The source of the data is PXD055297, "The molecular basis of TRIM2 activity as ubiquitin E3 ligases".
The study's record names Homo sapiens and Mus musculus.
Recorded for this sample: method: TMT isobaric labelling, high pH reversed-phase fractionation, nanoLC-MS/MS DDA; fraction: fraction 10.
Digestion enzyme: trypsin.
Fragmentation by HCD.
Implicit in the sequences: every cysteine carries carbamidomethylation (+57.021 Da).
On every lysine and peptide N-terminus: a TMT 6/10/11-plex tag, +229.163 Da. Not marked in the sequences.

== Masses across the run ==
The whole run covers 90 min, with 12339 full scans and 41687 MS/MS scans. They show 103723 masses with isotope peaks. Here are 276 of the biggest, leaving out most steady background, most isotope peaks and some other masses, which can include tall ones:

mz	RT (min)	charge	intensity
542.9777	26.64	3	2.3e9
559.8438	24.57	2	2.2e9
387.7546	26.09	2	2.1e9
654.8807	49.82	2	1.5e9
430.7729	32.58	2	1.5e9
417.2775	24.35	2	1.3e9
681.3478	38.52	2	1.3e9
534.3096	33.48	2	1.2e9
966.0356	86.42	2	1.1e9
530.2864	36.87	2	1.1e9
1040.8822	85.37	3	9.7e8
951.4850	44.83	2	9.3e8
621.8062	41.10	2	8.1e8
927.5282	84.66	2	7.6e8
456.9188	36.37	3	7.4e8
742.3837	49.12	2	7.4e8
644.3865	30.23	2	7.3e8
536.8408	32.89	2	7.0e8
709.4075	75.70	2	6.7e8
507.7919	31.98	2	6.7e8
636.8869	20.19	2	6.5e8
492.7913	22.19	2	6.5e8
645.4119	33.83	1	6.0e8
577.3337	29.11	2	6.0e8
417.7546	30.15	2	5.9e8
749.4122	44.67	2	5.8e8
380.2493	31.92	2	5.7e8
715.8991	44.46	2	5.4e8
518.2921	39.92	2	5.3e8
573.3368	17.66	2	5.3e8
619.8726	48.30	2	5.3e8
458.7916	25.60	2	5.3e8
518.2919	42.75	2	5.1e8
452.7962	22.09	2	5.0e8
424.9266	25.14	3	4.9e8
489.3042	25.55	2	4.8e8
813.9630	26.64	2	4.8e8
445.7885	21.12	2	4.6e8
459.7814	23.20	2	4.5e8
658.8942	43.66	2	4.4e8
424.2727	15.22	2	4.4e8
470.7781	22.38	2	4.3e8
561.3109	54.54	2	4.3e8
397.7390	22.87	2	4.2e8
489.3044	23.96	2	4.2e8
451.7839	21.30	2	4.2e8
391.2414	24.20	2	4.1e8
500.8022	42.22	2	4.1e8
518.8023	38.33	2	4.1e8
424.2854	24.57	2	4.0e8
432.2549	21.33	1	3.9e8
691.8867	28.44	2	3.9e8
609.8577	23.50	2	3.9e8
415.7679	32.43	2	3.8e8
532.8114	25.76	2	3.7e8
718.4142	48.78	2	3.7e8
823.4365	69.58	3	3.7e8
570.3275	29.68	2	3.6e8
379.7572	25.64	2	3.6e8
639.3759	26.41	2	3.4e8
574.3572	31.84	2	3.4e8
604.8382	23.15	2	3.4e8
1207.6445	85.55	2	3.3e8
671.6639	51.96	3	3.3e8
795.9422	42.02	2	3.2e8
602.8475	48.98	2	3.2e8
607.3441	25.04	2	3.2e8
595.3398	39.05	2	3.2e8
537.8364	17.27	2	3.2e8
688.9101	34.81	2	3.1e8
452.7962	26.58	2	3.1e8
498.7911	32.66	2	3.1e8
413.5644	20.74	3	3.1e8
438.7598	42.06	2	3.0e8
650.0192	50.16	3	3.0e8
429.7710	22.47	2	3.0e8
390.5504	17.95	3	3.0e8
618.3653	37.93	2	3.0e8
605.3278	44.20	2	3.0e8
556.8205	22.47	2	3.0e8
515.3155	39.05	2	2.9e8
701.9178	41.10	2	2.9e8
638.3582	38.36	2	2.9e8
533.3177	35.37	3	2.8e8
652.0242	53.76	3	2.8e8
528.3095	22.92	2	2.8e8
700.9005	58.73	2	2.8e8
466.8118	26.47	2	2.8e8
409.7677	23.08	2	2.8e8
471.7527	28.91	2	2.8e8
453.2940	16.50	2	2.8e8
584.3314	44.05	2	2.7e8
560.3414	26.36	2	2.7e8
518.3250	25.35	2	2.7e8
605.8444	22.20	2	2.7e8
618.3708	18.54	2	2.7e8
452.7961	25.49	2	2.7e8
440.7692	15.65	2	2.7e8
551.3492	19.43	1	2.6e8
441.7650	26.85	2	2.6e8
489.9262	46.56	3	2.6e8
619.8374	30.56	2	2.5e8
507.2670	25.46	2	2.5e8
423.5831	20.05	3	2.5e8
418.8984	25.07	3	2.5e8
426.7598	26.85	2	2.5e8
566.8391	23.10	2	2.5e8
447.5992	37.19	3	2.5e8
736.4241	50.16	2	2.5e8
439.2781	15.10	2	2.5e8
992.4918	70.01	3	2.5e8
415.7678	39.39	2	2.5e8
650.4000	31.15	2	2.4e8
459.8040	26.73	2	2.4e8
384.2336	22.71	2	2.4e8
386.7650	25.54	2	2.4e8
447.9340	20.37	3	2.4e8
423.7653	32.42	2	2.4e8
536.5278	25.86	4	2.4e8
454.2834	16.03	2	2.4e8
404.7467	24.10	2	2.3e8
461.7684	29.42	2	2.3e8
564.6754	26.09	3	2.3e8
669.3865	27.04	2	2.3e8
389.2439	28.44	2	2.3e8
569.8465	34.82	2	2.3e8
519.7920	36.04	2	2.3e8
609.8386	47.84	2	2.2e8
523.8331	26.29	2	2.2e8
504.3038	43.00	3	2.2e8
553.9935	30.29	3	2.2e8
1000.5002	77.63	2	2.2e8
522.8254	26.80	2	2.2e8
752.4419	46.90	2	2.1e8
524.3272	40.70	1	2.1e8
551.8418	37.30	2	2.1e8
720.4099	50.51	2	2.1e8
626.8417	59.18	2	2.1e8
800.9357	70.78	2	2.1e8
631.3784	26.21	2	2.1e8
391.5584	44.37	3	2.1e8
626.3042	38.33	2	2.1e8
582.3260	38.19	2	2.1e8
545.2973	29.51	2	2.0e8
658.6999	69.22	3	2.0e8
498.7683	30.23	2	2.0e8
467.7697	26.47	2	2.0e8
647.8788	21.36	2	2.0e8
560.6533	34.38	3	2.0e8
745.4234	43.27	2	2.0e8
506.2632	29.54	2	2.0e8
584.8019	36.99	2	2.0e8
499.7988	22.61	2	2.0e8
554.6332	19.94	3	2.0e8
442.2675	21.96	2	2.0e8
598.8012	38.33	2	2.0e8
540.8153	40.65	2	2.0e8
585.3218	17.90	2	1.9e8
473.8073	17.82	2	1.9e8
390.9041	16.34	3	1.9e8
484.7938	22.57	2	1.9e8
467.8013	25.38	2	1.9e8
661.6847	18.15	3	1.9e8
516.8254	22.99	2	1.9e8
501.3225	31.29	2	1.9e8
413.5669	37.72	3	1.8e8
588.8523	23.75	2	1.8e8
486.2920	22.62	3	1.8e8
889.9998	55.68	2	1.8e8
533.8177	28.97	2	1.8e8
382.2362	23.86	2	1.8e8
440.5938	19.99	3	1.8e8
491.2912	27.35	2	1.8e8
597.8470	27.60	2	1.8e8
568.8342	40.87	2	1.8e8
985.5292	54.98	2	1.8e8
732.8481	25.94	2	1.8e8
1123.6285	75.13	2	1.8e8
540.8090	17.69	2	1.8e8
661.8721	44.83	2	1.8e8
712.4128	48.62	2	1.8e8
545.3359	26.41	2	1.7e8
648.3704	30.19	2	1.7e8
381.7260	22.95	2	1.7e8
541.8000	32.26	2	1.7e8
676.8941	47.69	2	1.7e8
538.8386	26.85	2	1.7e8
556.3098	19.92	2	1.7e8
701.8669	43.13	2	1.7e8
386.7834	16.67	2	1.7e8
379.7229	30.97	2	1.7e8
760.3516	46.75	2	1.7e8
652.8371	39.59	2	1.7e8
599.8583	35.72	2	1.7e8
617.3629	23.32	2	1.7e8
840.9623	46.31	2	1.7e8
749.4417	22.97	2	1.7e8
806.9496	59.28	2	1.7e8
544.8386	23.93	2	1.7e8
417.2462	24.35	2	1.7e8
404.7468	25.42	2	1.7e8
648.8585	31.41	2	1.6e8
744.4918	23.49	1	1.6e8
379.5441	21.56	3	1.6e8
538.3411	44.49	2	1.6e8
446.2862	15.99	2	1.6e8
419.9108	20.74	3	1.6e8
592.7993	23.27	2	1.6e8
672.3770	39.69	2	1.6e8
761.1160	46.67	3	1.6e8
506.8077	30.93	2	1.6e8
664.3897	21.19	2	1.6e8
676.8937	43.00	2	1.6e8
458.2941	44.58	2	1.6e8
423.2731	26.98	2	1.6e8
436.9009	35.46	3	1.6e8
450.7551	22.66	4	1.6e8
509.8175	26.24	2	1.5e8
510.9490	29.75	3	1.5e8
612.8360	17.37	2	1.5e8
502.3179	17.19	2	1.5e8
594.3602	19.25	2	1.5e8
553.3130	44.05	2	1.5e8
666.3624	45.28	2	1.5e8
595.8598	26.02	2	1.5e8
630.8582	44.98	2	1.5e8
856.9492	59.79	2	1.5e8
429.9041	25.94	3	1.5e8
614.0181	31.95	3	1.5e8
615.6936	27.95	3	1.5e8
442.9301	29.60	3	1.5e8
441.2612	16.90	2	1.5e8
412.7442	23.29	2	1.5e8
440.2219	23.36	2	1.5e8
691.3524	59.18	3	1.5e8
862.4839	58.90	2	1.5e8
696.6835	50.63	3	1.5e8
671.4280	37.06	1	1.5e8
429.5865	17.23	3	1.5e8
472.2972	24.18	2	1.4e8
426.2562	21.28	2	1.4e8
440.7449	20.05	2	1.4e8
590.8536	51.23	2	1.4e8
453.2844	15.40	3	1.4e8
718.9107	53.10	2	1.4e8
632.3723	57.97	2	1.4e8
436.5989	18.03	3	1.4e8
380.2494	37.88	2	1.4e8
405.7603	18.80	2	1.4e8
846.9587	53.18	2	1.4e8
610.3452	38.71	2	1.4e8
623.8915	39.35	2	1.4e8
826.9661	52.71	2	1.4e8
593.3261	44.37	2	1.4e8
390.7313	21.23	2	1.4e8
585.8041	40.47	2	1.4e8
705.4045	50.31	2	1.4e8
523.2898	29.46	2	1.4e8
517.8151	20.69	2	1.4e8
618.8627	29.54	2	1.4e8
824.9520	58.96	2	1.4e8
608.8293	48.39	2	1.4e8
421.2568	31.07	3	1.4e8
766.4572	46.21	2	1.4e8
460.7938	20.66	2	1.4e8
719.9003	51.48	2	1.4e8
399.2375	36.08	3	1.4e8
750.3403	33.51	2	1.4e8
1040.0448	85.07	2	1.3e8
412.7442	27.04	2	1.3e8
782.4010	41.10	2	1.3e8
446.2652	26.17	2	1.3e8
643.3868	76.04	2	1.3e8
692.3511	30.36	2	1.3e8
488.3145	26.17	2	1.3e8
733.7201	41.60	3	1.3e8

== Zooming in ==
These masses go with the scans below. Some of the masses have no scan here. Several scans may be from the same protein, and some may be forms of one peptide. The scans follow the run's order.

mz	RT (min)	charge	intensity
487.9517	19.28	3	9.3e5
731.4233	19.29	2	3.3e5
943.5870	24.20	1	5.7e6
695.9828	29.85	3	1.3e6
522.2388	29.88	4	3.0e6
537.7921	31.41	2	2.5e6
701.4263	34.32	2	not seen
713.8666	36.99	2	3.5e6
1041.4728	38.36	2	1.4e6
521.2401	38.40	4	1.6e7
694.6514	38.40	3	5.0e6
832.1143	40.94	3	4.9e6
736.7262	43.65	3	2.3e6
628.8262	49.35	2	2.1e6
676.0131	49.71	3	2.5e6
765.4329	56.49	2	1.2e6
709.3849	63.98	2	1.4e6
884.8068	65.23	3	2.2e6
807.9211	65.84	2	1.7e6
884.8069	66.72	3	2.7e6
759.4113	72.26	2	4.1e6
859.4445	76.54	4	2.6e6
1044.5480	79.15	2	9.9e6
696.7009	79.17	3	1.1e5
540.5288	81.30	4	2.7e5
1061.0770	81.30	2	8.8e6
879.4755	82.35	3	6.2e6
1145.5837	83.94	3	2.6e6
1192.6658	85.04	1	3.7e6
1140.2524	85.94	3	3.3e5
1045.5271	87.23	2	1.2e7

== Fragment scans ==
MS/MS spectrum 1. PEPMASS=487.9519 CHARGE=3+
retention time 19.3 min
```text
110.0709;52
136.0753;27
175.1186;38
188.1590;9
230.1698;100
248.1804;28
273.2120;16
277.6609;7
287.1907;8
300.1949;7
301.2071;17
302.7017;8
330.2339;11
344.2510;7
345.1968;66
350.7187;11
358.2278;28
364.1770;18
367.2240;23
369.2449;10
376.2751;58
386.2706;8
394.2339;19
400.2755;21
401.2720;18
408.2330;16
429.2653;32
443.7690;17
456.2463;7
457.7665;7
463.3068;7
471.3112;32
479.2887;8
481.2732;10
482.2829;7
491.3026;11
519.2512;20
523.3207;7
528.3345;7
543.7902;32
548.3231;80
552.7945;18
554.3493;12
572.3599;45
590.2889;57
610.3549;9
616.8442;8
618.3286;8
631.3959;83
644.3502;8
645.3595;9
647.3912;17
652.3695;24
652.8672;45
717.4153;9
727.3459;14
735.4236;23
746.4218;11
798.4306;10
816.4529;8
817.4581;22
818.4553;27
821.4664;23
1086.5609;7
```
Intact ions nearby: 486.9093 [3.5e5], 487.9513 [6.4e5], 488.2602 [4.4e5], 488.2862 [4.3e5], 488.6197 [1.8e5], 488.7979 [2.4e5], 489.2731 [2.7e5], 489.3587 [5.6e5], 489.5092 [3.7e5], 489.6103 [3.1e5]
Matched peaks: whole tag 230.1698, y1 376.2751, b1 386.2706, b6++ 408.2330, b7++ 457.7665, y2 491.3026, b3-NH3 523.3207, b9++ 543.7902, y3 548.3231, b4-NH3 610.3549, y4 647.3912, b6-NH3 798.4306, y6-H2O 817.4581
Best match: RPGSTSVGDK, probability 99%
Source protein: Nuclear distribution protein nudE homolog 1 (Nde1, Q9CZA6)

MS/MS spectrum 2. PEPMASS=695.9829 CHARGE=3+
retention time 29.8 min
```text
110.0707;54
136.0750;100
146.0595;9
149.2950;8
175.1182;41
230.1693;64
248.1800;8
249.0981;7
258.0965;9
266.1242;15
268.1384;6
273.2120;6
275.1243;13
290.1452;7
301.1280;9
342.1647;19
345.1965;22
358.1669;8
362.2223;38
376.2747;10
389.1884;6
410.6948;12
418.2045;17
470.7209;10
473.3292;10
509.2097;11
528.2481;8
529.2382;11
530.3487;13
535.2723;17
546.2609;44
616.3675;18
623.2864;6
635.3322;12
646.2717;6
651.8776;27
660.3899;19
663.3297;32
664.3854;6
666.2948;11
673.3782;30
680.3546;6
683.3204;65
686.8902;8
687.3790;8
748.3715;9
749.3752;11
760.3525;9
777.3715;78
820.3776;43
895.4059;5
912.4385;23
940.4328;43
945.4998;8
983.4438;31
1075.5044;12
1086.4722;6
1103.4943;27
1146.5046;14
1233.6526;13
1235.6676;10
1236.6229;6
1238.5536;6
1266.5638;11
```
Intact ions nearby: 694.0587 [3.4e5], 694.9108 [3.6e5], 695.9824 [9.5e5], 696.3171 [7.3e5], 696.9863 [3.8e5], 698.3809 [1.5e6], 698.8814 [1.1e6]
Matched peaks: imm. H 110.0707, imm. Y 136.0750, y1 175.1182, whole tag 230.1693, internal HQ 266.1242, internal HH 275.1243, y2 290.1452, internal YH 301.1280, y5++ 342.1647, b1 345.1965, y6++ 410.6948, y3 418.2045, internal HQQD 509.2097, y4-H2O 528.2481, y4-NH3 529.2382, b2 535.2723, y4 546.2609, a3 635.3322, b3 663.3297, y5-NH3 666.2948, y5 683.3204, a4 749.3752, b4-NH3 760.3525, b4 777.3715, y6 820.3776, a5 912.4385, b5 940.4328, y7 983.4438, a6 1075.5044, b6-NH3 1086.4722, b6 1103.4943, y8 1146.5046, b7 1266.5638
Best match: DW[Trp->Kynurenin]QNYYYHHQQDR, probability 90%
Source protein: Heterogeneous nuclear ribonucleoprotein U-like protein 2 (Hnrnpul2, Q00PI9)

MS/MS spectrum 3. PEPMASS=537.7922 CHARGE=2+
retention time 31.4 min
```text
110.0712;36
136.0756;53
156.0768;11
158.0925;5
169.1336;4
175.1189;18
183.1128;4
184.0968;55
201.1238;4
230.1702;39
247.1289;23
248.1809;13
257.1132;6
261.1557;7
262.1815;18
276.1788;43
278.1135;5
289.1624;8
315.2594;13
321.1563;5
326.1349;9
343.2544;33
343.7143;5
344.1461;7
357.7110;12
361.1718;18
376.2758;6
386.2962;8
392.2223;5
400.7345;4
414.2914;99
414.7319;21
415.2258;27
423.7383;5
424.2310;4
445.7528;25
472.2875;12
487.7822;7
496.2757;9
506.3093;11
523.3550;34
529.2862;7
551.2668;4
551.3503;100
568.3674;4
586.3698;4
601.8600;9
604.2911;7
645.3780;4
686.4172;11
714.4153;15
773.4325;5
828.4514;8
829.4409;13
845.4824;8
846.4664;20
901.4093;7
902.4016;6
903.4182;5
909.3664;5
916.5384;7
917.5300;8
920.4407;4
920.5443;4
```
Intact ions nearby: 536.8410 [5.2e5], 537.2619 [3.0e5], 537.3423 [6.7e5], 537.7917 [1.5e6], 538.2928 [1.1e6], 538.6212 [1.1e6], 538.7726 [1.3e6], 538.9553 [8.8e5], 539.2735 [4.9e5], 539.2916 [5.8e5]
Matched peaks: no ion series assigned
Best match: no reliable match

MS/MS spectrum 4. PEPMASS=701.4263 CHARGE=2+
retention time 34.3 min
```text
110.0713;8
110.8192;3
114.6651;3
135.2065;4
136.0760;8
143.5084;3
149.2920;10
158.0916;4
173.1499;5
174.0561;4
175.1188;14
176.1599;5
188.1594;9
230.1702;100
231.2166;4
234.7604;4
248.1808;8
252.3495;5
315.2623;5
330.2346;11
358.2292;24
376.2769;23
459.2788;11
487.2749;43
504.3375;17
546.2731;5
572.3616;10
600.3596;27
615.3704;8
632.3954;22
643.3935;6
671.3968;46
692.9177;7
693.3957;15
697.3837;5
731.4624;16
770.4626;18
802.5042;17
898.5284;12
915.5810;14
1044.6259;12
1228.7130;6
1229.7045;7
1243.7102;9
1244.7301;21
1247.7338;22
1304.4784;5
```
Matched peaks: whole tag 230.1702, a1 330.2346, b1 358.2292, y1 376.2769, a2 459.2788, b2 487.2749, y2 504.3375, a3 572.3616, b3 600.3596, y3-NH3 615.3704, y3 632.3954, b4 671.3968, prec-NH3++ 692.9177, y4 731.4624, b5 770.4626, y5 802.5042, b6 898.5284, y6 915.5810, y7 1044.6259
Best match: QELAVQQK, probability 99%
Source protein: Nuclear distribution protein nudE homolog 1 (Nde1, Q9CZA6)

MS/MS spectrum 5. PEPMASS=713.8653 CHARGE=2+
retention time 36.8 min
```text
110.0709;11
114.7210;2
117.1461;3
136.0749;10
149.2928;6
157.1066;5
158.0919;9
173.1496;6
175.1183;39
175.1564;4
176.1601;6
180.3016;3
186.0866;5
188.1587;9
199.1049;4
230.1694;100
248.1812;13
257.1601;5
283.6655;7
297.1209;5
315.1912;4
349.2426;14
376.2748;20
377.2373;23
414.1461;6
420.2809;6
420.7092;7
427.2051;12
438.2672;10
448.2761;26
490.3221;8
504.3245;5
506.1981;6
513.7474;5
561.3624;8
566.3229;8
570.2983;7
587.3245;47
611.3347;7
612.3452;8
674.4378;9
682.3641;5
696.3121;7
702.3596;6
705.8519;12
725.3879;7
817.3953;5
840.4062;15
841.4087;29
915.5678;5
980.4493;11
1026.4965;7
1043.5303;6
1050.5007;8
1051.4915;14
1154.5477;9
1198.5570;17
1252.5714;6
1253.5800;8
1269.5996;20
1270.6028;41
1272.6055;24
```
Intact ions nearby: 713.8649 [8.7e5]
Matched peaks: imm. Y 136.0749, y1-H2O 157.1066, y1-NH3 158.0919, y1 175.1183, whole tag 230.1694, y2-NH3 257.1601, a1 349.2426, b1 377.2373, a2 420.2809, b2 448.2761, y5-NH3 570.2983, y5 587.3245, b3 611.3347, y6 702.3596, b4 725.3879, b5 840.4062, y9 1050.5007
Best match: FAYNDQGQVR, probability 99%
Source protein: Histone-lysine N-methyltransferase SUV39H1 (Suv39h1, O54864)

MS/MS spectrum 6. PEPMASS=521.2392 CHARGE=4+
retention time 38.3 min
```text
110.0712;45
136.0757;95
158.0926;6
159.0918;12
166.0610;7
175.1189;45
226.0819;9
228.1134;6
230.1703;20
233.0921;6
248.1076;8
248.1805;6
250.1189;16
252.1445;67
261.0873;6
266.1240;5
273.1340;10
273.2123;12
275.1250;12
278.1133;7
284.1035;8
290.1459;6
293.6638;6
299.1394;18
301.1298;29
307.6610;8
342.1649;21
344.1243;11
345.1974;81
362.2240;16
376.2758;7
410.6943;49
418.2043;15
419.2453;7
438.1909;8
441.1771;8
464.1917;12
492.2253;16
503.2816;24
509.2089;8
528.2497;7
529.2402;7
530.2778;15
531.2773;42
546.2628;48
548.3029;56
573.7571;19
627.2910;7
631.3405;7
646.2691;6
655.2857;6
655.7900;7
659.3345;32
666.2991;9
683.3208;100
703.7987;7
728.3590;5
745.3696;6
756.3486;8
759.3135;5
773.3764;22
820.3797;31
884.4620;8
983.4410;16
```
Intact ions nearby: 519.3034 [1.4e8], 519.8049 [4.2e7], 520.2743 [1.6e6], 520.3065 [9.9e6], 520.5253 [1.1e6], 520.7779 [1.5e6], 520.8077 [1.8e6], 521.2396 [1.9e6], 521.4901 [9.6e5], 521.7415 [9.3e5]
Against scan 2, this peptide measures about 4.00 Da lighter. Shared peaks include scan 2's y2, y3, y4, y5, y5++, y6, y6++ and y7. Moved by the same mass: that scan's b2 to 531.2773, b3 to 659.3345, b4 to 773.3764.
Matched peaks: imm. H 110.0712, imm. Y 136.0757, y1-NH3 158.0926, imm. W 159.0918, y1 175.1189, whole tag 230.1703, internal NY-CO 250.1189, internal HQ 266.1240, internal YH-CO 273.1340, internal HH 275.1250, internal NY 278.1133, y2 290.1459, internal YH 301.1298, y5++ 342.1649, b1 345.1974, y6++ 410.6943, y3 418.2043, internal YHH 438.1909, internal NYY 441.1771, internal YYH 464.1917, y7++ 492.2253, a2 503.2816, internal HQQD 509.2089, y4-H2O 528.2497, y4-NH3 529.2402, b2 531.2773, y4 546.2628, y8++ 573.7571, a3 631.3405, y9++ 655.2857, y9++ 13C 655.7900, b3 659.3345, y5-NH3 666.2991, y5 683.3208, y10-NH3++ 703.7987, b4-NH3 756.3486, b4 773.3764, y6 820.3797, y7 983.4410
Best match: DWQNYYYHHQQDR, probability 99%
Source protein: Heterogeneous nuclear ribonucleoprotein U-like protein 2 (Hnrnpul2, Q00PI9)

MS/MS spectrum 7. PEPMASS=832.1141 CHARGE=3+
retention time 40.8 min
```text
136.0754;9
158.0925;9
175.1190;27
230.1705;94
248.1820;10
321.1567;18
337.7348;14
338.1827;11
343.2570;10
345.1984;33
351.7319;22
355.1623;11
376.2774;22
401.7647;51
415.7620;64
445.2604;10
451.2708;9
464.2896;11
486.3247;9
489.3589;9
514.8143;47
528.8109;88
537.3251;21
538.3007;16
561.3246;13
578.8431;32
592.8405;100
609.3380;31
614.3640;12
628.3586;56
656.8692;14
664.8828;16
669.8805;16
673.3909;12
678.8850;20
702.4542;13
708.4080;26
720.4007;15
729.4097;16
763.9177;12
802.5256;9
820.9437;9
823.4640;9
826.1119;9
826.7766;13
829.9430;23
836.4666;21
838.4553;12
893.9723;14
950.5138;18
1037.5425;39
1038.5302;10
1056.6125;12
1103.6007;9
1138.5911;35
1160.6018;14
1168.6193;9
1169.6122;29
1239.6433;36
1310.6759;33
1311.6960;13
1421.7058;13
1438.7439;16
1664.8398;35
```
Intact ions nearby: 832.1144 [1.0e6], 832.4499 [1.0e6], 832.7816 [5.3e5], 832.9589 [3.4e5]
Matched peaks: imm. Y 136.0754, y1-NH3 158.0925, y1 175.1190, whole tag 230.1705, y2-NH3 321.1567, y2 338.1827, b1 345.1984, b2++ 351.7319, internal QPE 355.1623, b3++ 415.7620, y3 451.2708, b4++ 464.2896, internal KQ 486.3247, b5++ 528.8109, y4 538.3007, b6++ 592.8405, y5 609.3380, b7++ 628.3586, b8-H2O++ 669.8805, b8++ 678.8850, b2 702.4542, y6 708.4080, b9-H2O++ 720.4007, b9++ 729.4097, b10-H2O++ 763.9177, a3 802.5256, b11-H2O++ 820.9437, prec-H2O+++ 826.1119, b11++ 829.9430, y7 836.4666, b12++ 893.9723, y8 950.5138, y9 1037.5425, b5 1056.6125, y10 1138.5911, y11 1239.6433, y12 1310.6759, y13-NH3 1421.7058, y13 1438.7439, y15 1664.8398
Best match: DKQPEQATTSNQVASLYR, probability 99%
Source protein: DNA ligase 1 (Lig1, P37913)

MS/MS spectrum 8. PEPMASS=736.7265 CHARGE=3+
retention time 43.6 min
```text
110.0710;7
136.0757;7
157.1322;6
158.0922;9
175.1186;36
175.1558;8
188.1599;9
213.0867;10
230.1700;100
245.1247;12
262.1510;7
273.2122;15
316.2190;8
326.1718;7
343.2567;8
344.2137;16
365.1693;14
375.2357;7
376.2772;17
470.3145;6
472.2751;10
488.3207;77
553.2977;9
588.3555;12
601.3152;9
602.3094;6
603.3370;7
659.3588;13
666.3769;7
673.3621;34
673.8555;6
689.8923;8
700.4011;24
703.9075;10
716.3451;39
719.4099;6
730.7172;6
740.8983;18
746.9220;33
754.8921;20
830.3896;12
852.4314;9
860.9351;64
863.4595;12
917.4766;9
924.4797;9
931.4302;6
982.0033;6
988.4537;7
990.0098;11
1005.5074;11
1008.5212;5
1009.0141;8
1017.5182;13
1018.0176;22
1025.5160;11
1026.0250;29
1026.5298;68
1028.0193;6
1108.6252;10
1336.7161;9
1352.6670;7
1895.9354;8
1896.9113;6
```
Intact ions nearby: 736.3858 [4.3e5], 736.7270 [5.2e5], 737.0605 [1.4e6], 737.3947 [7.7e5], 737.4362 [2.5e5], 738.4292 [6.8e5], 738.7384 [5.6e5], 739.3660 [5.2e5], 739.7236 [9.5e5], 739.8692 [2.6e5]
Matched peaks: imm. Y 136.0757, y1-NH3 158.0922, y1 175.1186, internal PD 213.0867, whole tag 230.1700, y2-NH3 245.1247, y2 262.1510, a1 316.2190, internal PDI 326.1718, b1 344.2137, y3 375.2357, y4-H2O 470.3145, b2 472.2751, y4 488.3207, b3 601.3152, y5 603.3370, b8++ 673.3621, y10++ 689.8923, y6 700.4011, b4 716.3451, prec-H2O+++ 730.7172, y11++ 746.9220, b9++ 754.8921, b5 830.3896, b11-NH3++ 852.4314, b11++ 860.9351, y7 863.4595, b12++ 917.4766, y14-NH3++ 924.4797, b6 931.4302, b7 988.4537, b14-H2O++ 1008.5212, b14-NH3++ 1009.0141, b14++ 1017.5182, b14++ 13C 1018.0176
Best match: NQEDNTGKYPDIISR, probability 99%
Source protein: DNA ligase 1 (Lig1, P37913)

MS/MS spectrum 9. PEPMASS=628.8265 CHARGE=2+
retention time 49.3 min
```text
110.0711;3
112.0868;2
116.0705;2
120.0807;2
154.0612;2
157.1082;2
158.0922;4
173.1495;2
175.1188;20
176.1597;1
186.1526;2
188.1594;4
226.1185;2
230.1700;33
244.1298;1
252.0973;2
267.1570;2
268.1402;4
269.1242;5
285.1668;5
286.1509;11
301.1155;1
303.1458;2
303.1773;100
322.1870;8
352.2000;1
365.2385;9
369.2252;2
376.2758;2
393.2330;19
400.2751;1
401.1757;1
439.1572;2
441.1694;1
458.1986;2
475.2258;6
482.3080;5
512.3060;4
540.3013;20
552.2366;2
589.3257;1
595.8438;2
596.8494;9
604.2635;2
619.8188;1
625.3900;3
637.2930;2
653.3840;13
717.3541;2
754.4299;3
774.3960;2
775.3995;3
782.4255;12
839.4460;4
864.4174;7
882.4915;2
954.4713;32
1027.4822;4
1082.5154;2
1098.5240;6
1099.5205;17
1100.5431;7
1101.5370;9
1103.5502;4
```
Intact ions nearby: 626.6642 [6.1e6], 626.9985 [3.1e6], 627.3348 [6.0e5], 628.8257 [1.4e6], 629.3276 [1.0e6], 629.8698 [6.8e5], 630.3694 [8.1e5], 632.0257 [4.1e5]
Matched peaks: imm. R-NH3 112.0868, imm. F 120.0807, y1-H2O 157.1082, y1-NH3 158.0922, y1 175.1188, whole tag 230.1700, y2-H2O 285.1668, y2-NH3 286.1509, internal GDQ 301.1155, y2 303.1773, a1 365.2385, b1 393.2330, y3-NH3 401.1757, y4-NH3 458.1986, y4 475.2258, a2 512.3060, b2 540.3013, y5 604.2635, prec-H2O++ 619.8188, a3 625.3900, b3 653.3840, y6 717.3541, a4 754.4299, b4 782.4255, b5 839.4460, y7 864.4174, b6 954.4713, b7 1082.5154
Best match: YFLEGDQR, probability 99%
Source protein: Vacuolar protein sorting-associated protein 33B (Vps33b, P59016)

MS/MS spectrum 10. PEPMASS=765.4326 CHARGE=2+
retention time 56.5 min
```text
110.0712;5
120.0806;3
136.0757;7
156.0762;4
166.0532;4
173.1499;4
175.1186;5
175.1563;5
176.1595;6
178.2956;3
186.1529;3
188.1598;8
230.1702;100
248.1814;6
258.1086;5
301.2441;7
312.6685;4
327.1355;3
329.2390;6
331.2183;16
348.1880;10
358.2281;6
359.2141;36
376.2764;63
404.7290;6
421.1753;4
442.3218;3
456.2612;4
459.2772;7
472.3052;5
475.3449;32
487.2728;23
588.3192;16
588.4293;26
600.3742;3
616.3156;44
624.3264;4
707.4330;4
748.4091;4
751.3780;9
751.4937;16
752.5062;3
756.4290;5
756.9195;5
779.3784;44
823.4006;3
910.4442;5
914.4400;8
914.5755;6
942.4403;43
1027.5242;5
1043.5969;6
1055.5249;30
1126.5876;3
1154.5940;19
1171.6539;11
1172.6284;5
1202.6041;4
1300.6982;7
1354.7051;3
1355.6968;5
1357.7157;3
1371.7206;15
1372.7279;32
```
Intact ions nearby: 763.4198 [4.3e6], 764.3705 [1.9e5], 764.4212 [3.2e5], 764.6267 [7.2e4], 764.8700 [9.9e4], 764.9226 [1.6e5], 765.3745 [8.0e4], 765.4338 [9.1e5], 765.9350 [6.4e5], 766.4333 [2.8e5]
Matched peaks: imm. Y 136.0757, whole tag 230.1702, internal QE 258.1086, internal YY 327.1355, a1 331.2183, b1 359.2141, y1 376.2764, internal QEY 421.1753, a2 459.2772, y2 475.3449, b2 487.2728, a3 588.3192, y3 588.4293, b3 616.3156, y4 751.4937, prec-H2O++ 756.4290, prec-NH3++ 756.9195, b4 779.3784, b5 942.4403, y6 1043.5969, b6 1055.5249, b7 1154.5940, y7 1171.6539
Best match: EQEYYLVK, probability 99%
Source protein: Histone-lysine N-methyltransferase SUV39H1 (Suv39h1, O54864)

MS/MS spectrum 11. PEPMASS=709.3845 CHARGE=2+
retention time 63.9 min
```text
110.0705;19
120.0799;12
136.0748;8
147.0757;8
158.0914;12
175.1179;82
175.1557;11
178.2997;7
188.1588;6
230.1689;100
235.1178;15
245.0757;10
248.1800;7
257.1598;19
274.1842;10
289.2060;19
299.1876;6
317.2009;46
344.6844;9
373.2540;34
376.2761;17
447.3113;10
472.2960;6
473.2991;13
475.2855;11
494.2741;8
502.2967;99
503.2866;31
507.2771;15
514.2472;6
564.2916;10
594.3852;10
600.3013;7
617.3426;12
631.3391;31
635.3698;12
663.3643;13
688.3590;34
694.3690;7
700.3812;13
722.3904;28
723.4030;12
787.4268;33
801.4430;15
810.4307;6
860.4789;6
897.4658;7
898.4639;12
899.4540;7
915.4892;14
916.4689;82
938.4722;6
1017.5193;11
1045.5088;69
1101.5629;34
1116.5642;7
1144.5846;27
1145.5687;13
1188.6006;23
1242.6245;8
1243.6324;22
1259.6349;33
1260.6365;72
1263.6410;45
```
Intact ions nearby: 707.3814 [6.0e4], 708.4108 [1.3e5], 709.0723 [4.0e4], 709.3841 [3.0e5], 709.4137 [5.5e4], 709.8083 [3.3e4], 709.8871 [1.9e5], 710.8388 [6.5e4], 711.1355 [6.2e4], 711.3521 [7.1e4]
Matched peaks: y1-NH3 158.0914, y1 175.1179, whole tag 230.1689, internal DE 245.0757, y2-NH3 257.1598, y2 274.1842, a1 289.2060, b1 317.2009, y3 373.2540, a2 475.2855, y4 502.2967, y5-NH3 600.3013, b3 631.3391, b4 688.3590, prec-H2O++ 700.3812, y7 787.4268, b5 801.4430, y8-H2O 897.4658, b6-H2O 898.4639, y8 915.4892, b6 916.4689, a7 1017.5193, b7 1045.5088, y9 1101.5629, b8 1144.5846
Best match: SWQGLDEVVR, probability 99%
Source protein: Vacuolar protein sorting-associated protein 33B (Vps33b, P59016)

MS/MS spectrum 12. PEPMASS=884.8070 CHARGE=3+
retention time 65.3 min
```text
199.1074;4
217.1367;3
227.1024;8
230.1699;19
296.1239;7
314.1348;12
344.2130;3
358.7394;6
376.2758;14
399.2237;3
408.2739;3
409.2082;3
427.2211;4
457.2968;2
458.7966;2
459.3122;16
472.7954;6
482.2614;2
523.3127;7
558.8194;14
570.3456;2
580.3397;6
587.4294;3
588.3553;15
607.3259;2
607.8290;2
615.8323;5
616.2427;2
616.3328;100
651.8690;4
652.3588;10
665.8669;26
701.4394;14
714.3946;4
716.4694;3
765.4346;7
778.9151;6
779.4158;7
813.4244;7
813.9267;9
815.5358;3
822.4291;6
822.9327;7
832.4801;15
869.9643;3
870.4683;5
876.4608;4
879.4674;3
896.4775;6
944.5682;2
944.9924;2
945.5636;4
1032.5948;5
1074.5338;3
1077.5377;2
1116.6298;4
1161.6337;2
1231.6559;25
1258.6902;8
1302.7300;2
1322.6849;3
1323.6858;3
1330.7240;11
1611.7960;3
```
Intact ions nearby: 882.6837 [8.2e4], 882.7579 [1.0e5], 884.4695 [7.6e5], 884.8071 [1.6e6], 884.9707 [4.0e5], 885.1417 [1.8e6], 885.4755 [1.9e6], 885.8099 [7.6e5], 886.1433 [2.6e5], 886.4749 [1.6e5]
Matched peaks: internal PE-CO 199.1074, internal PE 227.1024, whole tag 230.1699, internal PES-H2O 296.1239, internal PES 314.1348, b2++ 358.7394, y1 376.2758, b3++ 408.2739, internal PESI 427.2211, y2-CH4SO 459.3122, b4++ 472.7954, y2 523.3127, b6++ 558.8194, b1 587.4294, y3-CH4SO 588.3553, b7-H2O++ 607.3259, b7-H2O++ 13C 607.8290, b7++ 616.3328, y3 652.3588, b8++ 665.8669, y4-CH4SO 701.4394, b9++ 714.3946, b2 716.4694, y4 765.4346, b10++ 778.9151, b10++ 13C 779.4158, b11-H2O++ 813.4244, b11-H2O++ 13C 813.9267, b3 815.5358, b11++ 822.4291, b11++ 13C 822.9327, y5-CH4SO 832.4801, b12-H2O++ 869.9643, b12-NH3++ 870.4683, y5 896.4775, y6-CH4SO 945.5636, y7-CH4SO 1032.5948, b6 1116.6298, y8-CH4SO 1161.6337, b7 1231.6559, y9-CH4SO 1258.6902, a8 1302.7300, y9 1322.6849, y9 13C 1323.6858, b8 1330.7240
Best match: KEVEGDDVPESIMLEM[Oxidation]K, probability 99%
Source protein: Heterogeneous nuclear ribonucleoprotein U-like protein 2 (Hnrnpul2, Q00PI9)

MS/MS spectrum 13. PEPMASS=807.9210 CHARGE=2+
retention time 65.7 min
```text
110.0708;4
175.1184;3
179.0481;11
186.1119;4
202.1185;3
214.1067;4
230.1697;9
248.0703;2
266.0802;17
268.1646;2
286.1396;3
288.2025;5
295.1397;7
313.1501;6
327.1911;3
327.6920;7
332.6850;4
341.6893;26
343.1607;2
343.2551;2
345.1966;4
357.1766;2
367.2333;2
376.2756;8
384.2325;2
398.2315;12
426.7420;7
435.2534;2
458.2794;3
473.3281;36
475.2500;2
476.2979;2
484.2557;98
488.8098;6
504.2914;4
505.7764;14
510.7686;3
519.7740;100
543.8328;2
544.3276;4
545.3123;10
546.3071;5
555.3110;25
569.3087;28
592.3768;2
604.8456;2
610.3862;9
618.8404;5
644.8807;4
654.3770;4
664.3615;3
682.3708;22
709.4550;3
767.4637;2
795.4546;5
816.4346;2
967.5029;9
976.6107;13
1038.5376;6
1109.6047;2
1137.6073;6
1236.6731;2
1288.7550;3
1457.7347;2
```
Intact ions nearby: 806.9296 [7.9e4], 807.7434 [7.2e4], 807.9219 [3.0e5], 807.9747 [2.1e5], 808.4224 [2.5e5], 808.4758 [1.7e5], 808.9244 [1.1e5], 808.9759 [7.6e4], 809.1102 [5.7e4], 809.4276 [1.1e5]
Matched peaks: imm. H 110.0708, y1 179.0481, whole tag 230.1697, y2-H2O 248.0703, y2 266.0802, internal IGD 286.1396, internal GDAV 343.1607, b1 345.1966, internal IGDA 357.1766, b6++ 426.7420, b2 458.2794, b7-H2O++ 475.2500, b7++ 484.2557, b8-H2O++ 510.7686, b8++ 519.7740, b3 545.3123, b9++ 569.3087, b10++ 618.8404, a4 654.3770, b4-H2O 664.3615, b4 682.3708, a5 767.4637, b5 795.4546, b7 967.5029, b8 1038.5376, b9 1137.6073, b10 1236.6731
Best match: DLSHIGDAVVISC, probability 99%
Source protein: Proliferating cell nuclear antigen (Pcna, P17918)

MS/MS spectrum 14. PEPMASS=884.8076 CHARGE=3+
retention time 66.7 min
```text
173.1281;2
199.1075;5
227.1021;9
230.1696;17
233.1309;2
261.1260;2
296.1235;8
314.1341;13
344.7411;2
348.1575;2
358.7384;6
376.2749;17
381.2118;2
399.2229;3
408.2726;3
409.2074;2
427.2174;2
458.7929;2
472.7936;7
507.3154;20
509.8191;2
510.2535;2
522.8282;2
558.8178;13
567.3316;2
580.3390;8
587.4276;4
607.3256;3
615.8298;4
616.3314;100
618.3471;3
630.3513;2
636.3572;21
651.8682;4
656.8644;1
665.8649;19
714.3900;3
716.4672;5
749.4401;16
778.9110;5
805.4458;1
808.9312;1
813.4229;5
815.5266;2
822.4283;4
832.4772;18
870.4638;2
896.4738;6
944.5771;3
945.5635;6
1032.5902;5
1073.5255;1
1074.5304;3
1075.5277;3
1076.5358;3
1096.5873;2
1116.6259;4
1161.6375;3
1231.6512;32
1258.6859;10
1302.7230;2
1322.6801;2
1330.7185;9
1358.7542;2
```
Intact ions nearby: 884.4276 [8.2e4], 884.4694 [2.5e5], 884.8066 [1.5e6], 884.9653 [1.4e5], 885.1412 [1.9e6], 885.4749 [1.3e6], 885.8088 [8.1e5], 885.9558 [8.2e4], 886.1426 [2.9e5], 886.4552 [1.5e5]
The same precursor as scan 12. A modification may sit on another residue here, which would move the fragments between the two sites. Recurring here: that scan's b8, b8++, b9++, b10++, b11++, y1, y5 and y9.
Matched peaks: internal PE-CO 199.1075, internal PE 227.1021, whole tag 230.1696, internal IM[Oxidation]-CO 233.1309, internal IM[Oxidation] 261.1260, internal PES-H2O 296.1235, internal PES 314.1341, internal SIM[Oxidation] 348.1575, b2++ 358.7384, y1 376.2749, b3++ 408.2726, internal PESI 427.2174, b4++ 472.7936, y2 507.3154, b6++ 558.8178, b1 587.4276, b7-H2O++ 607.3256, b7++ 616.3314, y3-H2O 618.3471, y3 636.3572, b8-H2O++ 656.8644, b8++ 665.8649, b9++ 714.3900, b2 716.4672, y4 749.4401, b10++ 778.9110, b11-H2O++ 813.4229, b11++ 822.4283, y5-CH4SO 832.4772, b12-NH3++ 870.4638, y5 896.4738, b4 944.5771, y6-CH4SO 945.5635, y7-CH4SO 1032.5902, y7 1096.5873, b6 1116.6259, y8-CH4SO 1161.6375, b7 1231.6512, y9-CH4SO 1258.6859, a8 1302.7230, y9 1322.6801, b8 1330.7185
Best match: KEVEGDDVPESIM[Oxidation]LEMK, probability 99%
Source protein: Heterogeneous nuclear ribonucleoprotein U-like protein 2 (Hnrnpul2, Q00PI9)

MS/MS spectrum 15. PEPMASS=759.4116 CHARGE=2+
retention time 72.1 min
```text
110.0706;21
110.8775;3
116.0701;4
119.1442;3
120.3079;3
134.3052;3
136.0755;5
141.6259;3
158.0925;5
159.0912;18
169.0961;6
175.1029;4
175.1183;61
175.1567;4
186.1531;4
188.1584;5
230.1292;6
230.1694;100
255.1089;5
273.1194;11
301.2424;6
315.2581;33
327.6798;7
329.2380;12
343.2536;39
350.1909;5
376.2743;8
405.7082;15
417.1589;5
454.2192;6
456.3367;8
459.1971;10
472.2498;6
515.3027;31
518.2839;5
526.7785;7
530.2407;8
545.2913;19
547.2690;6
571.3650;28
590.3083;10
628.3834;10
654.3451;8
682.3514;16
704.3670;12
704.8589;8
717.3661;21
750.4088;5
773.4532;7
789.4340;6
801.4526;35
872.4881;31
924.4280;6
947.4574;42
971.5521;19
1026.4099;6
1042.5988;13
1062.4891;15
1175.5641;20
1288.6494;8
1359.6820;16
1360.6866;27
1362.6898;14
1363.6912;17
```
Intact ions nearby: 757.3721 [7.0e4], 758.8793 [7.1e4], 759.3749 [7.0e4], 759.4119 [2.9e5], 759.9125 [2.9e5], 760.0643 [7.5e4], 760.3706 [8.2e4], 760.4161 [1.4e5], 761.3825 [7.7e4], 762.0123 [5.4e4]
Matched peaks: y1-NH3 158.0925, imm. W 159.0912, y1 175.1183, whole tag 230.1694, y2-NH3 273.1194, a1 315.2581, b1 343.2536, internal DTEA 417.1589, b2 456.3367, y3-NH3 459.1971, y4-NH3 530.2407, b3 571.3650, y6 717.3661, prec-H2O++ 750.4088, a5 773.4532, b5 801.4526, b6 872.4881, y8 947.4574, b7 971.5521, b8 1042.5988, y9 1062.4891, y10 1175.5641
Best match: ILDTEAVAWDR, probability 99%
Source protein: DNA ligase 1 (Lig1, P37913)

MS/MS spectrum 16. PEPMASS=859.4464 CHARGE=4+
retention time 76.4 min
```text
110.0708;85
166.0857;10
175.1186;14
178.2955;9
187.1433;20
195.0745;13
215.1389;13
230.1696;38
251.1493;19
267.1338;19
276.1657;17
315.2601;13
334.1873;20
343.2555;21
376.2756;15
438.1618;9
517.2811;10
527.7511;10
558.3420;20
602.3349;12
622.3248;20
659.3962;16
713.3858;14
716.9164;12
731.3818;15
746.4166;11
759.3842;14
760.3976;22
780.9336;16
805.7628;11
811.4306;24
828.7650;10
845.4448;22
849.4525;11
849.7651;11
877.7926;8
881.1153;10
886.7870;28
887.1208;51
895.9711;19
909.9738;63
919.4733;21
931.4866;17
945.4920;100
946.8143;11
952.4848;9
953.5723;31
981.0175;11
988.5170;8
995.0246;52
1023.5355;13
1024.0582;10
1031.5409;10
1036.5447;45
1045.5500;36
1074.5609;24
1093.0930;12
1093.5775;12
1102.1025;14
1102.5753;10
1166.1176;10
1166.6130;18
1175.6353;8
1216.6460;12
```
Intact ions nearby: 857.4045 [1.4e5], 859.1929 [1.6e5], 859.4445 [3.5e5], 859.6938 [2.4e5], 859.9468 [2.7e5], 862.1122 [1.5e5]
Matched peaks: imm. H 110.0708, y1 166.0857, internal TI-CO 187.1433, internal TI 215.1389, whole tag 230.1696, internal HL 251.1493, y2 267.1338, a1 315.2601, internal PVH 334.1873, b1 343.2555, y4 517.2811, b3 558.3420, internal DKE 602.3349, b4 659.3962, y6 713.3858, b5 746.4166, b10++ 780.9336, b11++ 845.4448, b12++ 909.9738, b13++ 945.4920, b14++ 995.0246, b15-H2O++ 1036.5447, b15++ 1045.5500, b8 1074.5609, b16-H2O++ 1093.0930, b16-NH3++ 1093.5775, b16++ 1102.1025, b17++ 1166.6130
Best match: LSQTSNVDKEEEAVTIEM[Oxidation]NEPVHLTF, probability 90%
Source protein: Proliferating cell nuclear antigen (Pcna, P17918)

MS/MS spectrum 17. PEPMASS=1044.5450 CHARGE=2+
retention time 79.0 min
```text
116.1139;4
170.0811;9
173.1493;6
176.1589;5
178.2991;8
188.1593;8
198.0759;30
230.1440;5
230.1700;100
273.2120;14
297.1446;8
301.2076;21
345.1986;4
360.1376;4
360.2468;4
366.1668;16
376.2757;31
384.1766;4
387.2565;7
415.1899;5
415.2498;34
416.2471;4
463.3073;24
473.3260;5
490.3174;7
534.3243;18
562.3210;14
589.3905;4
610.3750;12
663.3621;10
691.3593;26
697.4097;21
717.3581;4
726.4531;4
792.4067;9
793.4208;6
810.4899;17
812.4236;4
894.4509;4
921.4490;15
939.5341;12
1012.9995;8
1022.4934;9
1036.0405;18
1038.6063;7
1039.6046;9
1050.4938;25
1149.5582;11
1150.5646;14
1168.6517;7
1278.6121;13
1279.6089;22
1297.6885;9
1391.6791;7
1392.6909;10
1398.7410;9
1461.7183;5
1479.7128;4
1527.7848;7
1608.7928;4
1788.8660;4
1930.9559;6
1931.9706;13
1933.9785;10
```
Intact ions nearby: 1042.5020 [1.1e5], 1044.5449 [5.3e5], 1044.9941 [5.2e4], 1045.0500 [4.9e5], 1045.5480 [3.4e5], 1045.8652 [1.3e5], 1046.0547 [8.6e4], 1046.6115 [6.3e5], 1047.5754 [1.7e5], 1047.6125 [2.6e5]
Matched peaks: whole tag 230.1700, a1 273.2120, b1 301.2076, internal ETE 360.1376, y1 376.2757, a2 387.2565, b2 415.2498, y2 463.3073, a3 534.3243, b3 562.3210, y3 610.3750, a4 663.3621, b4 691.3593, y4 697.4097, b5 792.4067, y5 810.4899, y13++ 894.4509, b6 921.4490, y6 939.5341, a7 1022.4934, prec-NH3++ 1036.0405, y7 1038.6063, b7 1050.4938, b8 1149.5582, b8 13C 1150.5646, b9 1278.6121, b10 1391.6791, b10 13C 1392.6909
Best match: ANFETEEVELSFSK, probability 99%
Source protein: Heterogeneous nuclear ribonucleoprotein U-like protein 2 (Hnrnpul2, Q00PI9)

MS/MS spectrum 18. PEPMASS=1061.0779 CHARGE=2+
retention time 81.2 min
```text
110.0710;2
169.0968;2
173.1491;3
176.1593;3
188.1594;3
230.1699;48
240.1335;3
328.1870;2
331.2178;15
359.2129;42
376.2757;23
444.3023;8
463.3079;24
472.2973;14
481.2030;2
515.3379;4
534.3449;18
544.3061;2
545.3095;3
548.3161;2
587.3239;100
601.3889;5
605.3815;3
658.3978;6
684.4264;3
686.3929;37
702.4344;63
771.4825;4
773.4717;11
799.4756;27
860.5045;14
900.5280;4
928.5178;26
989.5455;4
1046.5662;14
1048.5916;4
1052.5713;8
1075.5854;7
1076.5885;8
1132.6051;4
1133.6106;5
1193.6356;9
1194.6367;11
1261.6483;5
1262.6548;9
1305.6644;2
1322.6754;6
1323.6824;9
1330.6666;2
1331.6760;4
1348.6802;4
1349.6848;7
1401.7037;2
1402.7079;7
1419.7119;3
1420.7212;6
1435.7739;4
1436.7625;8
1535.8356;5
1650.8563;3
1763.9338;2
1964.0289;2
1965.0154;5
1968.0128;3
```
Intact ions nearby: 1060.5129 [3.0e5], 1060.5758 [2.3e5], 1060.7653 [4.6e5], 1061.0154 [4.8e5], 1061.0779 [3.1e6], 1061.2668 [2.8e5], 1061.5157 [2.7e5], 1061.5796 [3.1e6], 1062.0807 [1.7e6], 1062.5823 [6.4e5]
Matched peaks: internal AP 169.0968, whole tag 230.1699, internal APA 240.1335, internal IDV 328.1870, a1 331.2178, b1 359.2129, y1 376.2757, a2 444.3023, y2 463.3079, b2 472.2973, y3 534.3449, b3 587.3239, y4 605.3815, a4 658.3978, y5-H2O 684.4264, b4 686.3929, y5 702.4344, a5 771.4825, y6 773.4717, b5 799.4756, y7 860.5045, a6 900.5280, b6 928.5178, y8 989.5455, y9 1046.5662, prec-NH3++ 1052.5713, b7 1075.5854, b7 13C 1076.5885, b8 1132.6051, b8 13C 1133.6106, y10 1193.6356, y10 13C 1194.6367, b9 1261.6483, y11 1322.6754, y11 13C 1323.6824, b10-H2O 1330.6666, b10-H2O 13C 1331.6760, b10 1348.6802, b11-H2O 1401.7037, b11 1419.7119, b11 13C 1420.7212, y12 1435.7739
Best match: EIDVLEFGESAPAASK, probability 99%
Source protein: Paralemmin-1 (Palm, Q9Z0P4)

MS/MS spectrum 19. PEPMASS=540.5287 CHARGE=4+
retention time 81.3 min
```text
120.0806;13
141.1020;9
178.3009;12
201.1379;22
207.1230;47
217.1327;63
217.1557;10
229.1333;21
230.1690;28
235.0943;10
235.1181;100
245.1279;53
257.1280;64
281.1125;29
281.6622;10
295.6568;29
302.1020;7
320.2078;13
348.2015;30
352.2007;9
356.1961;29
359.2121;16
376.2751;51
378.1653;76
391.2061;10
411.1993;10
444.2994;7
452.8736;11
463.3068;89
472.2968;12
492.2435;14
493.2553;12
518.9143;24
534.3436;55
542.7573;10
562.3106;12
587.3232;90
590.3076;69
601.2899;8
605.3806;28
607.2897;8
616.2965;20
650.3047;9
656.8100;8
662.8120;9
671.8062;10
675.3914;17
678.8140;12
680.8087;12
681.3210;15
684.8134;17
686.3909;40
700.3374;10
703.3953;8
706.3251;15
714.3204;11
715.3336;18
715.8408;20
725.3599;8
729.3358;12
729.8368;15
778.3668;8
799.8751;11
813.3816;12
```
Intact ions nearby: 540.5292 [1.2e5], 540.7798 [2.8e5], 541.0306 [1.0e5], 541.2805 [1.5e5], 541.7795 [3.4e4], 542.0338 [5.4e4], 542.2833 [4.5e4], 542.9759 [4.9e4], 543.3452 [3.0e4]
Relative to scan 18, this peptide measures about 37.94 Da heavier. Shared peaks include scan 18's b1, b2, b3, b4, y1, y2, y3 and y4.
Matched peaks: imm. F 120.0806, whole tag 230.1690, b1 359.2121, y1 376.2751, a2 444.2994, y2 463.3068, b2 472.2968, y3 534.3436, y9++ 542.7573, b3 587.3232, y4 605.3806, y10-H2O++ 607.2897, y10++ 616.2965, y11-H2O++ 671.8062, y11++ 680.8087, b4 686.3909
Best match: EIDVLEFGESAPAASK, carrying a calcium ion in place of two protons (+37.947 Da) at an undetermined site, probability 90%
Source protein: Paralemmin-1 (Palm, Q9Z0P4)

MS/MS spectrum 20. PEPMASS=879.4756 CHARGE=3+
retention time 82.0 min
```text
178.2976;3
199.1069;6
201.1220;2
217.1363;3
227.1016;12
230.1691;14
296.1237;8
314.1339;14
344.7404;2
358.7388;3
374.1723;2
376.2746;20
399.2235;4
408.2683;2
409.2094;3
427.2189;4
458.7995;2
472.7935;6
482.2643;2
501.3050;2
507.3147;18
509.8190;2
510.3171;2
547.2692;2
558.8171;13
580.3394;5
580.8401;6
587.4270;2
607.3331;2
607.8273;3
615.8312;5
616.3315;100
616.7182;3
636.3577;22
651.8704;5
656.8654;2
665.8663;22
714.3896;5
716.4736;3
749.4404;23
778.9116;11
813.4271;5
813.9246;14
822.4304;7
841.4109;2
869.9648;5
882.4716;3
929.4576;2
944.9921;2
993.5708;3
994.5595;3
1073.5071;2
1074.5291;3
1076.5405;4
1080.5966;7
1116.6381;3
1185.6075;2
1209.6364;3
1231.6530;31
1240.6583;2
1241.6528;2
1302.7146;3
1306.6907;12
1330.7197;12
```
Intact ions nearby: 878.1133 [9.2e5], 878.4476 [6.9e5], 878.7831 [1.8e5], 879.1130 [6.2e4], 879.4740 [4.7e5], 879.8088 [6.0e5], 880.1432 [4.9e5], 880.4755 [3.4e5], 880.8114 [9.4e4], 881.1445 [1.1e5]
Against scan 12, the neutral mass is about 15.99 Da lighter. The peaks in common include scan 12's b7, b7++, b8, b8++, b9++, b10++, b11++ and y1. Moved by the same mass: that scan's y2 to 507.3147, y3 to 636.3577, y4 to 749.4404, y9 to 1306.6907.
Matched peaks: internal PE-CO 199.1069, internal SI 201.1220, internal PE 227.1016, whole tag 230.1691, internal PES-H2O 296.1237, internal PES 314.1339, b2++ 358.7388, internal MLE 374.1723, y1 376.2746, b3++ 408.2683, internal PESI 427.2189, b4++ 472.7935, b5++ 501.3050, y2 507.3147, b6++ 558.8171, b1 587.4270, b7++ 616.3315, y3 636.3577, b8-H2O++ 656.8654, b8++ 665.8663, b9++ 714.3896, b2 716.4736, y4 749.4404, b10++ 778.9116, b11-H2O++ 813.4271, b11++ 822.4304, b12-H2O++ 869.9648, y6 993.5708, y7 1080.5966, b6 1116.6381, y8 1209.6364, b7 1231.6530, y9 1306.6907, b8 1330.7197
Best match: KEVEGDDVPESIMLEMK, probability 99%
Source protein: Heterogeneous nuclear ribonucleoprotein U-like protein 2 (Hnrnpul2, Q00PI9)

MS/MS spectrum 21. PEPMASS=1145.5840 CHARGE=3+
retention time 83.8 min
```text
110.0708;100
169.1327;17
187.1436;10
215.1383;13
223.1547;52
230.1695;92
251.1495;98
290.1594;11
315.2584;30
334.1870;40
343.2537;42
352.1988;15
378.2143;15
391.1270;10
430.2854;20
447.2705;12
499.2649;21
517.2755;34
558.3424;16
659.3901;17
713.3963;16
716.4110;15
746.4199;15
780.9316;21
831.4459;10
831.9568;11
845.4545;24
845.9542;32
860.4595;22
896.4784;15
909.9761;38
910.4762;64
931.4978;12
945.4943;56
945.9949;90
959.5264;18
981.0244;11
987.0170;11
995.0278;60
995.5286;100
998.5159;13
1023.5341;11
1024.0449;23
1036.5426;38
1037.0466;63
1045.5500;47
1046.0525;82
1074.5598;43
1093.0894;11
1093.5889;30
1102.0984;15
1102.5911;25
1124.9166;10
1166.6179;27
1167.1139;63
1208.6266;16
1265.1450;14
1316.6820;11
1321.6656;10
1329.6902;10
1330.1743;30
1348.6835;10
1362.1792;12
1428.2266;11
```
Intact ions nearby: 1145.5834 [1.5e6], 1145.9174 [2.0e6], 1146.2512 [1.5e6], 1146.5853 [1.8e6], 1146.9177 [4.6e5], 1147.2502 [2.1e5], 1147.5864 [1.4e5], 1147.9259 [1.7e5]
Same neutral mass as scan 16, in a different charge state, but 7 min later. Shared peaks include scan 16's b12++, b13++, b14++, b15++, b16++, b17++, y4 and y6.
Matched peaks: imm. H 110.0708, internal TI-CO 187.1436, internal TI 215.1383, internal HL-CO 223.1547, whole tag 230.1695, internal HL 251.1495, a1 315.2584, internal PVH 334.1870, b1 343.2537, internal HLT 352.1988, internal EM[Oxidation]N 391.1270, b2 430.2854, internal PVHL 447.2705, y4-H2O 499.2649, y4 517.2755, b3 558.3424, b4 659.3901, y6 713.3963, b9++ 716.4110, b5 746.4199, b10++ 780.9316, b11++ 845.4545, b11++ 13C 845.9542, b6 860.4595, b12++ 909.9761, b12++ 13C 910.4762, b13++ 945.4943, b13++ 13C 945.9949, b7 959.5264, b14++ 995.0278, b14++ 13C 995.5286, b15-H2O++ 1036.5426, b15-NH3++ 1037.0466, b15++ 1045.5500, b15++ 13C 1046.0525, b8 1074.5598, b16-H2O++ 1093.0894, b16-NH3++ 1093.5889, b16++ 1102.0984, b16++ 13C 1102.5911, b17++ 1166.6179, b17++ 13C 1167.1139
Best match: LSQTSNVDKEEEAVTIEM[Oxidation]NEPVHLTF, probability 99%
Source protein: Proliferating cell nuclear antigen (Pcna, P17918)

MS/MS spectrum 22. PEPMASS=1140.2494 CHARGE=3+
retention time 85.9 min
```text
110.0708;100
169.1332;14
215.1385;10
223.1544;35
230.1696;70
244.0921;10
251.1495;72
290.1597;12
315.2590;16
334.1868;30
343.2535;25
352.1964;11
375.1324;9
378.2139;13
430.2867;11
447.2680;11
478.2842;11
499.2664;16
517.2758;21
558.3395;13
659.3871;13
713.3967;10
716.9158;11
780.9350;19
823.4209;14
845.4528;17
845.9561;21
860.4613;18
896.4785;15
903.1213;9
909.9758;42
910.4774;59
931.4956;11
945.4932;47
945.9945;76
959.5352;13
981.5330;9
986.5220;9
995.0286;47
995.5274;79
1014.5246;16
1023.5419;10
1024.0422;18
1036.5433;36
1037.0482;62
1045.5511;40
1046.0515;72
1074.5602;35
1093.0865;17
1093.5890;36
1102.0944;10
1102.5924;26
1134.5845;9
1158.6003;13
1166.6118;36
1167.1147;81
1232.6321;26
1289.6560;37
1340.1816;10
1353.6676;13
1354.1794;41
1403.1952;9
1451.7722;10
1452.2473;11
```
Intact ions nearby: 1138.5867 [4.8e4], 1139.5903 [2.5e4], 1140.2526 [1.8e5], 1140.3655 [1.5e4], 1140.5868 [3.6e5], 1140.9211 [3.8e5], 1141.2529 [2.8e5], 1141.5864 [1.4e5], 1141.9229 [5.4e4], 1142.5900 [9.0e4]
Compared with scan 21, the neutral mass is about 16.00 Da lighter. The peaks in common include that scan's b12++, b13++, b14++, b15++, b16++, b17++, y4 and y6.
Matched peaks: imm. H 110.0708, internal TI 215.1385, internal HL-CO 223.1544, whole tag 230.1696, internal NE 244.0921, internal HL 251.1495, a1 315.2590, internal PVH 334.1868, b1 343.2535, internal HLT 352.1964, internal EMN 375.1324, b2 430.2867, internal PVHL 447.2680, y4-H2O 499.2664, y4 517.2758, b3 558.3395, b4 659.3871, y6 713.3967, b10++ 780.9350, b11++ 845.4528, b11++ 13C 845.9561, b6 860.4613, b12++ 909.9758, b12++ 13C 910.4774, b13++ 945.4932, b13++ 13C 945.9945, b7 959.5352, b14-NH3++ 986.5220, b14++ 995.0286, b14++ 13C 995.5274, b15-H2O++ 1036.5433, b15-NH3++ 1037.0482, b15++ 1045.5511, b15++ 13C 1046.0515, b8 1074.5602, b16-H2O++ 1093.0865, b16-NH3++ 1093.5890, b16++ 1102.0944, b16++ 13C 1102.5924, prec-NH3+++ 1134.5845, b17++ 1166.6118, b17++ 13C 1167.1147, b20++ 1353.6676
Best match: LSQTSNVDKEEEAVTIEMNEPVHLTF, probability 99%
Source protein: Proliferating cell nuclear antigen (Pcna, P17918)

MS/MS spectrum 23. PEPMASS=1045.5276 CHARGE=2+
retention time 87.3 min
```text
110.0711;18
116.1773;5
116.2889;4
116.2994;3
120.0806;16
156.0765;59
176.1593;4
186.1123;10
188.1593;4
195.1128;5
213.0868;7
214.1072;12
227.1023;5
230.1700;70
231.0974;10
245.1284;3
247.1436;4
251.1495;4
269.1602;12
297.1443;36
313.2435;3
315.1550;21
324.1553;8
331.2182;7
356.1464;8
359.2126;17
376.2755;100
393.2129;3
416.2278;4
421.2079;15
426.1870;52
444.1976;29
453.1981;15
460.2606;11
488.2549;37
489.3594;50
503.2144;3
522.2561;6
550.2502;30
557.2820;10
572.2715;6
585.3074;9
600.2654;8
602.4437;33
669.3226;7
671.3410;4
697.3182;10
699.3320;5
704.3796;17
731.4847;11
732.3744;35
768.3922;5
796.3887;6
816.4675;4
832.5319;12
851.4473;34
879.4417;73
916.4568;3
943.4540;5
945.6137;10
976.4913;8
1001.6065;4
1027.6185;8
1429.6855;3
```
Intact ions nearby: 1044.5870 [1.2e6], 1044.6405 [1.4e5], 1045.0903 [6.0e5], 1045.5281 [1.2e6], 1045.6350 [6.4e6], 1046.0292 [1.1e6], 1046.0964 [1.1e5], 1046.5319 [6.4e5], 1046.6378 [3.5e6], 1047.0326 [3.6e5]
Matched peaks: imm. H 110.0711, imm. F 120.0806, y1 156.0765, whole tag 230.1700, y2-H2O 251.1495, y2 269.1602, internal PPE 324.1553, a1 331.2182, internal PEE 356.1464, b1 359.2126, y3 416.2278, internal PPPE 421.2079, internal PPEE 453.1981, a2 460.2606, b2 488.2549, internal PEEF 503.2144, internal PPPEE 550.2502, b3 585.3074, internal PPEEF 600.2654, internal PPPEEF 697.3182, internal PPEEFV 699.3320, a4 704.3796, b4 732.3744, a5 851.4473, b5 879.4417, b6 976.4913
Best match: EEPFFPPPEEFVFIH, probability 99%
Source protein: Heterogeneous nuclear ribonucleoprotein U-like protein 2 (Hnrnpul2, Q00PI9)

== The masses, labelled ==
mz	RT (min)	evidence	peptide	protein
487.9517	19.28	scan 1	RPGSTSVGDK	Nde1
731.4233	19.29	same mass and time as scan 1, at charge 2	RPGSTSVGDK	Nde1
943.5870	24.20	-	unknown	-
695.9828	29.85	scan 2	DW[Trp->Kynurenin]QNYYYHHQQDR	Hnrnpul2
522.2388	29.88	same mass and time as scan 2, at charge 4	DW[Trp->Kynurenin]QNYYYHHQQDR	Hnrnpul2
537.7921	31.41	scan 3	unknown	-
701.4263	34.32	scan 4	QELAVQQK	Nde1
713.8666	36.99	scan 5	FAYNDQGQVR	Suv39h1
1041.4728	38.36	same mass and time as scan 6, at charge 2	DWQNYYYHHQQDR	Hnrnpul2
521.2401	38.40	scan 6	DWQNYYYHHQQDR	Hnrnpul2
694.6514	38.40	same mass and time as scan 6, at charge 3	DWQNYYYHHQQDR	Hnrnpul2
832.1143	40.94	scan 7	DKQPEQATTSNQVASLYR	Lig1
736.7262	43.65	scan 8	NQEDNTGKYPDIISR	Lig1
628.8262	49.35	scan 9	YFLEGDQR	Vps33b
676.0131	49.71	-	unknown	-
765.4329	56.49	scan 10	EQEYYLVK	Suv39h1
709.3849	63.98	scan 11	SWQGLDEVVR	Vps33b
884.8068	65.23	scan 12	KEVEGDDVPESIMLEM[Oxidation]K	Hnrnpul2
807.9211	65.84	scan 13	DLSHIGDAVVISC	Pcna
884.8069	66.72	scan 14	KEVEGDDVPESIM[Oxidation]LEMK	Hnrnpul2
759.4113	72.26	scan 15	ILDTEAVAWDR	Lig1
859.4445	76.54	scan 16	LSQTSNVDKEEEAVTIEM[Oxidation]NEPVHLTF	Pcna
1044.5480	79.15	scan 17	ANFETEEVELSFSK	Hnrnpul2
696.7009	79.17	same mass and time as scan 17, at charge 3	ANFETEEVELSFSK	Hnrnpul2
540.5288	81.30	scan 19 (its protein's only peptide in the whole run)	EIDVLEFGESAPAASK and a calcium ion in place of two protons (+37.947 Da), position not fixed by the fragments	Palm (rests on one peptide)
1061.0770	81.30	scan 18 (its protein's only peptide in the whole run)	EIDVLEFGESAPAASK	Palm (rests on one peptide)
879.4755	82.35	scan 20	KEVEGDDVPESIMLEMK	Hnrnpul2
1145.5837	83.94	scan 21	LSQTSNVDKEEEAVTIEM[Oxidation]NEPVHLTF	Pcna
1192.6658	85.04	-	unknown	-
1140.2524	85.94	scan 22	LSQTSNVDKEEEAVTIEMNEPVHLTF	Pcna
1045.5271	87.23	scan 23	EEPFFPPPEEFVFIH	Hnrnpul2

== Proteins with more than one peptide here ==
- Scans 1 and 4: 2 peptides of Nuclear distribution protein nudE homolog 1 (Nde1, Q9CZA6). These scans cover residues 178-185 and 304-313 of its 344 residues.
- Scans 2, 6, 12, 14, 17, 20 and 23: 4 peptides of Heterogeneous nuclear ribonucleoprotein U-like protein 2 (Hnrnpul2, Q00PI9). These scans cover residues 363-376, 416-430, 575-591 and 719-731 of its 745 residues.
- Scans 5 and 10: 2 peptides of Histone-lysine N-methyltransferase SUV39H1 (Suv39h1, O54864). These scans cover residues 56-63 and 203-212 of its 412 residues.
- Scans 7, 8 and 15: 3 peptides of DNA ligase 1 (Lig1, P37913). These scans cover residues 588-602, 615-625 and 879-896 of its 916 residues.
- Scans 9 and 11: 2 peptides of Vacuolar protein sorting-associated protein 33B (Vps33b, P59016). These scans cover residues 164-171 and 533-542 of its 617 residues.
- Scans 13, 16, 21 and 22: 2 peptides of Proliferating cell nuclear antigen (Pcna, P17918). These scans cover residues 150-162 and 182-207 of its 261 residues.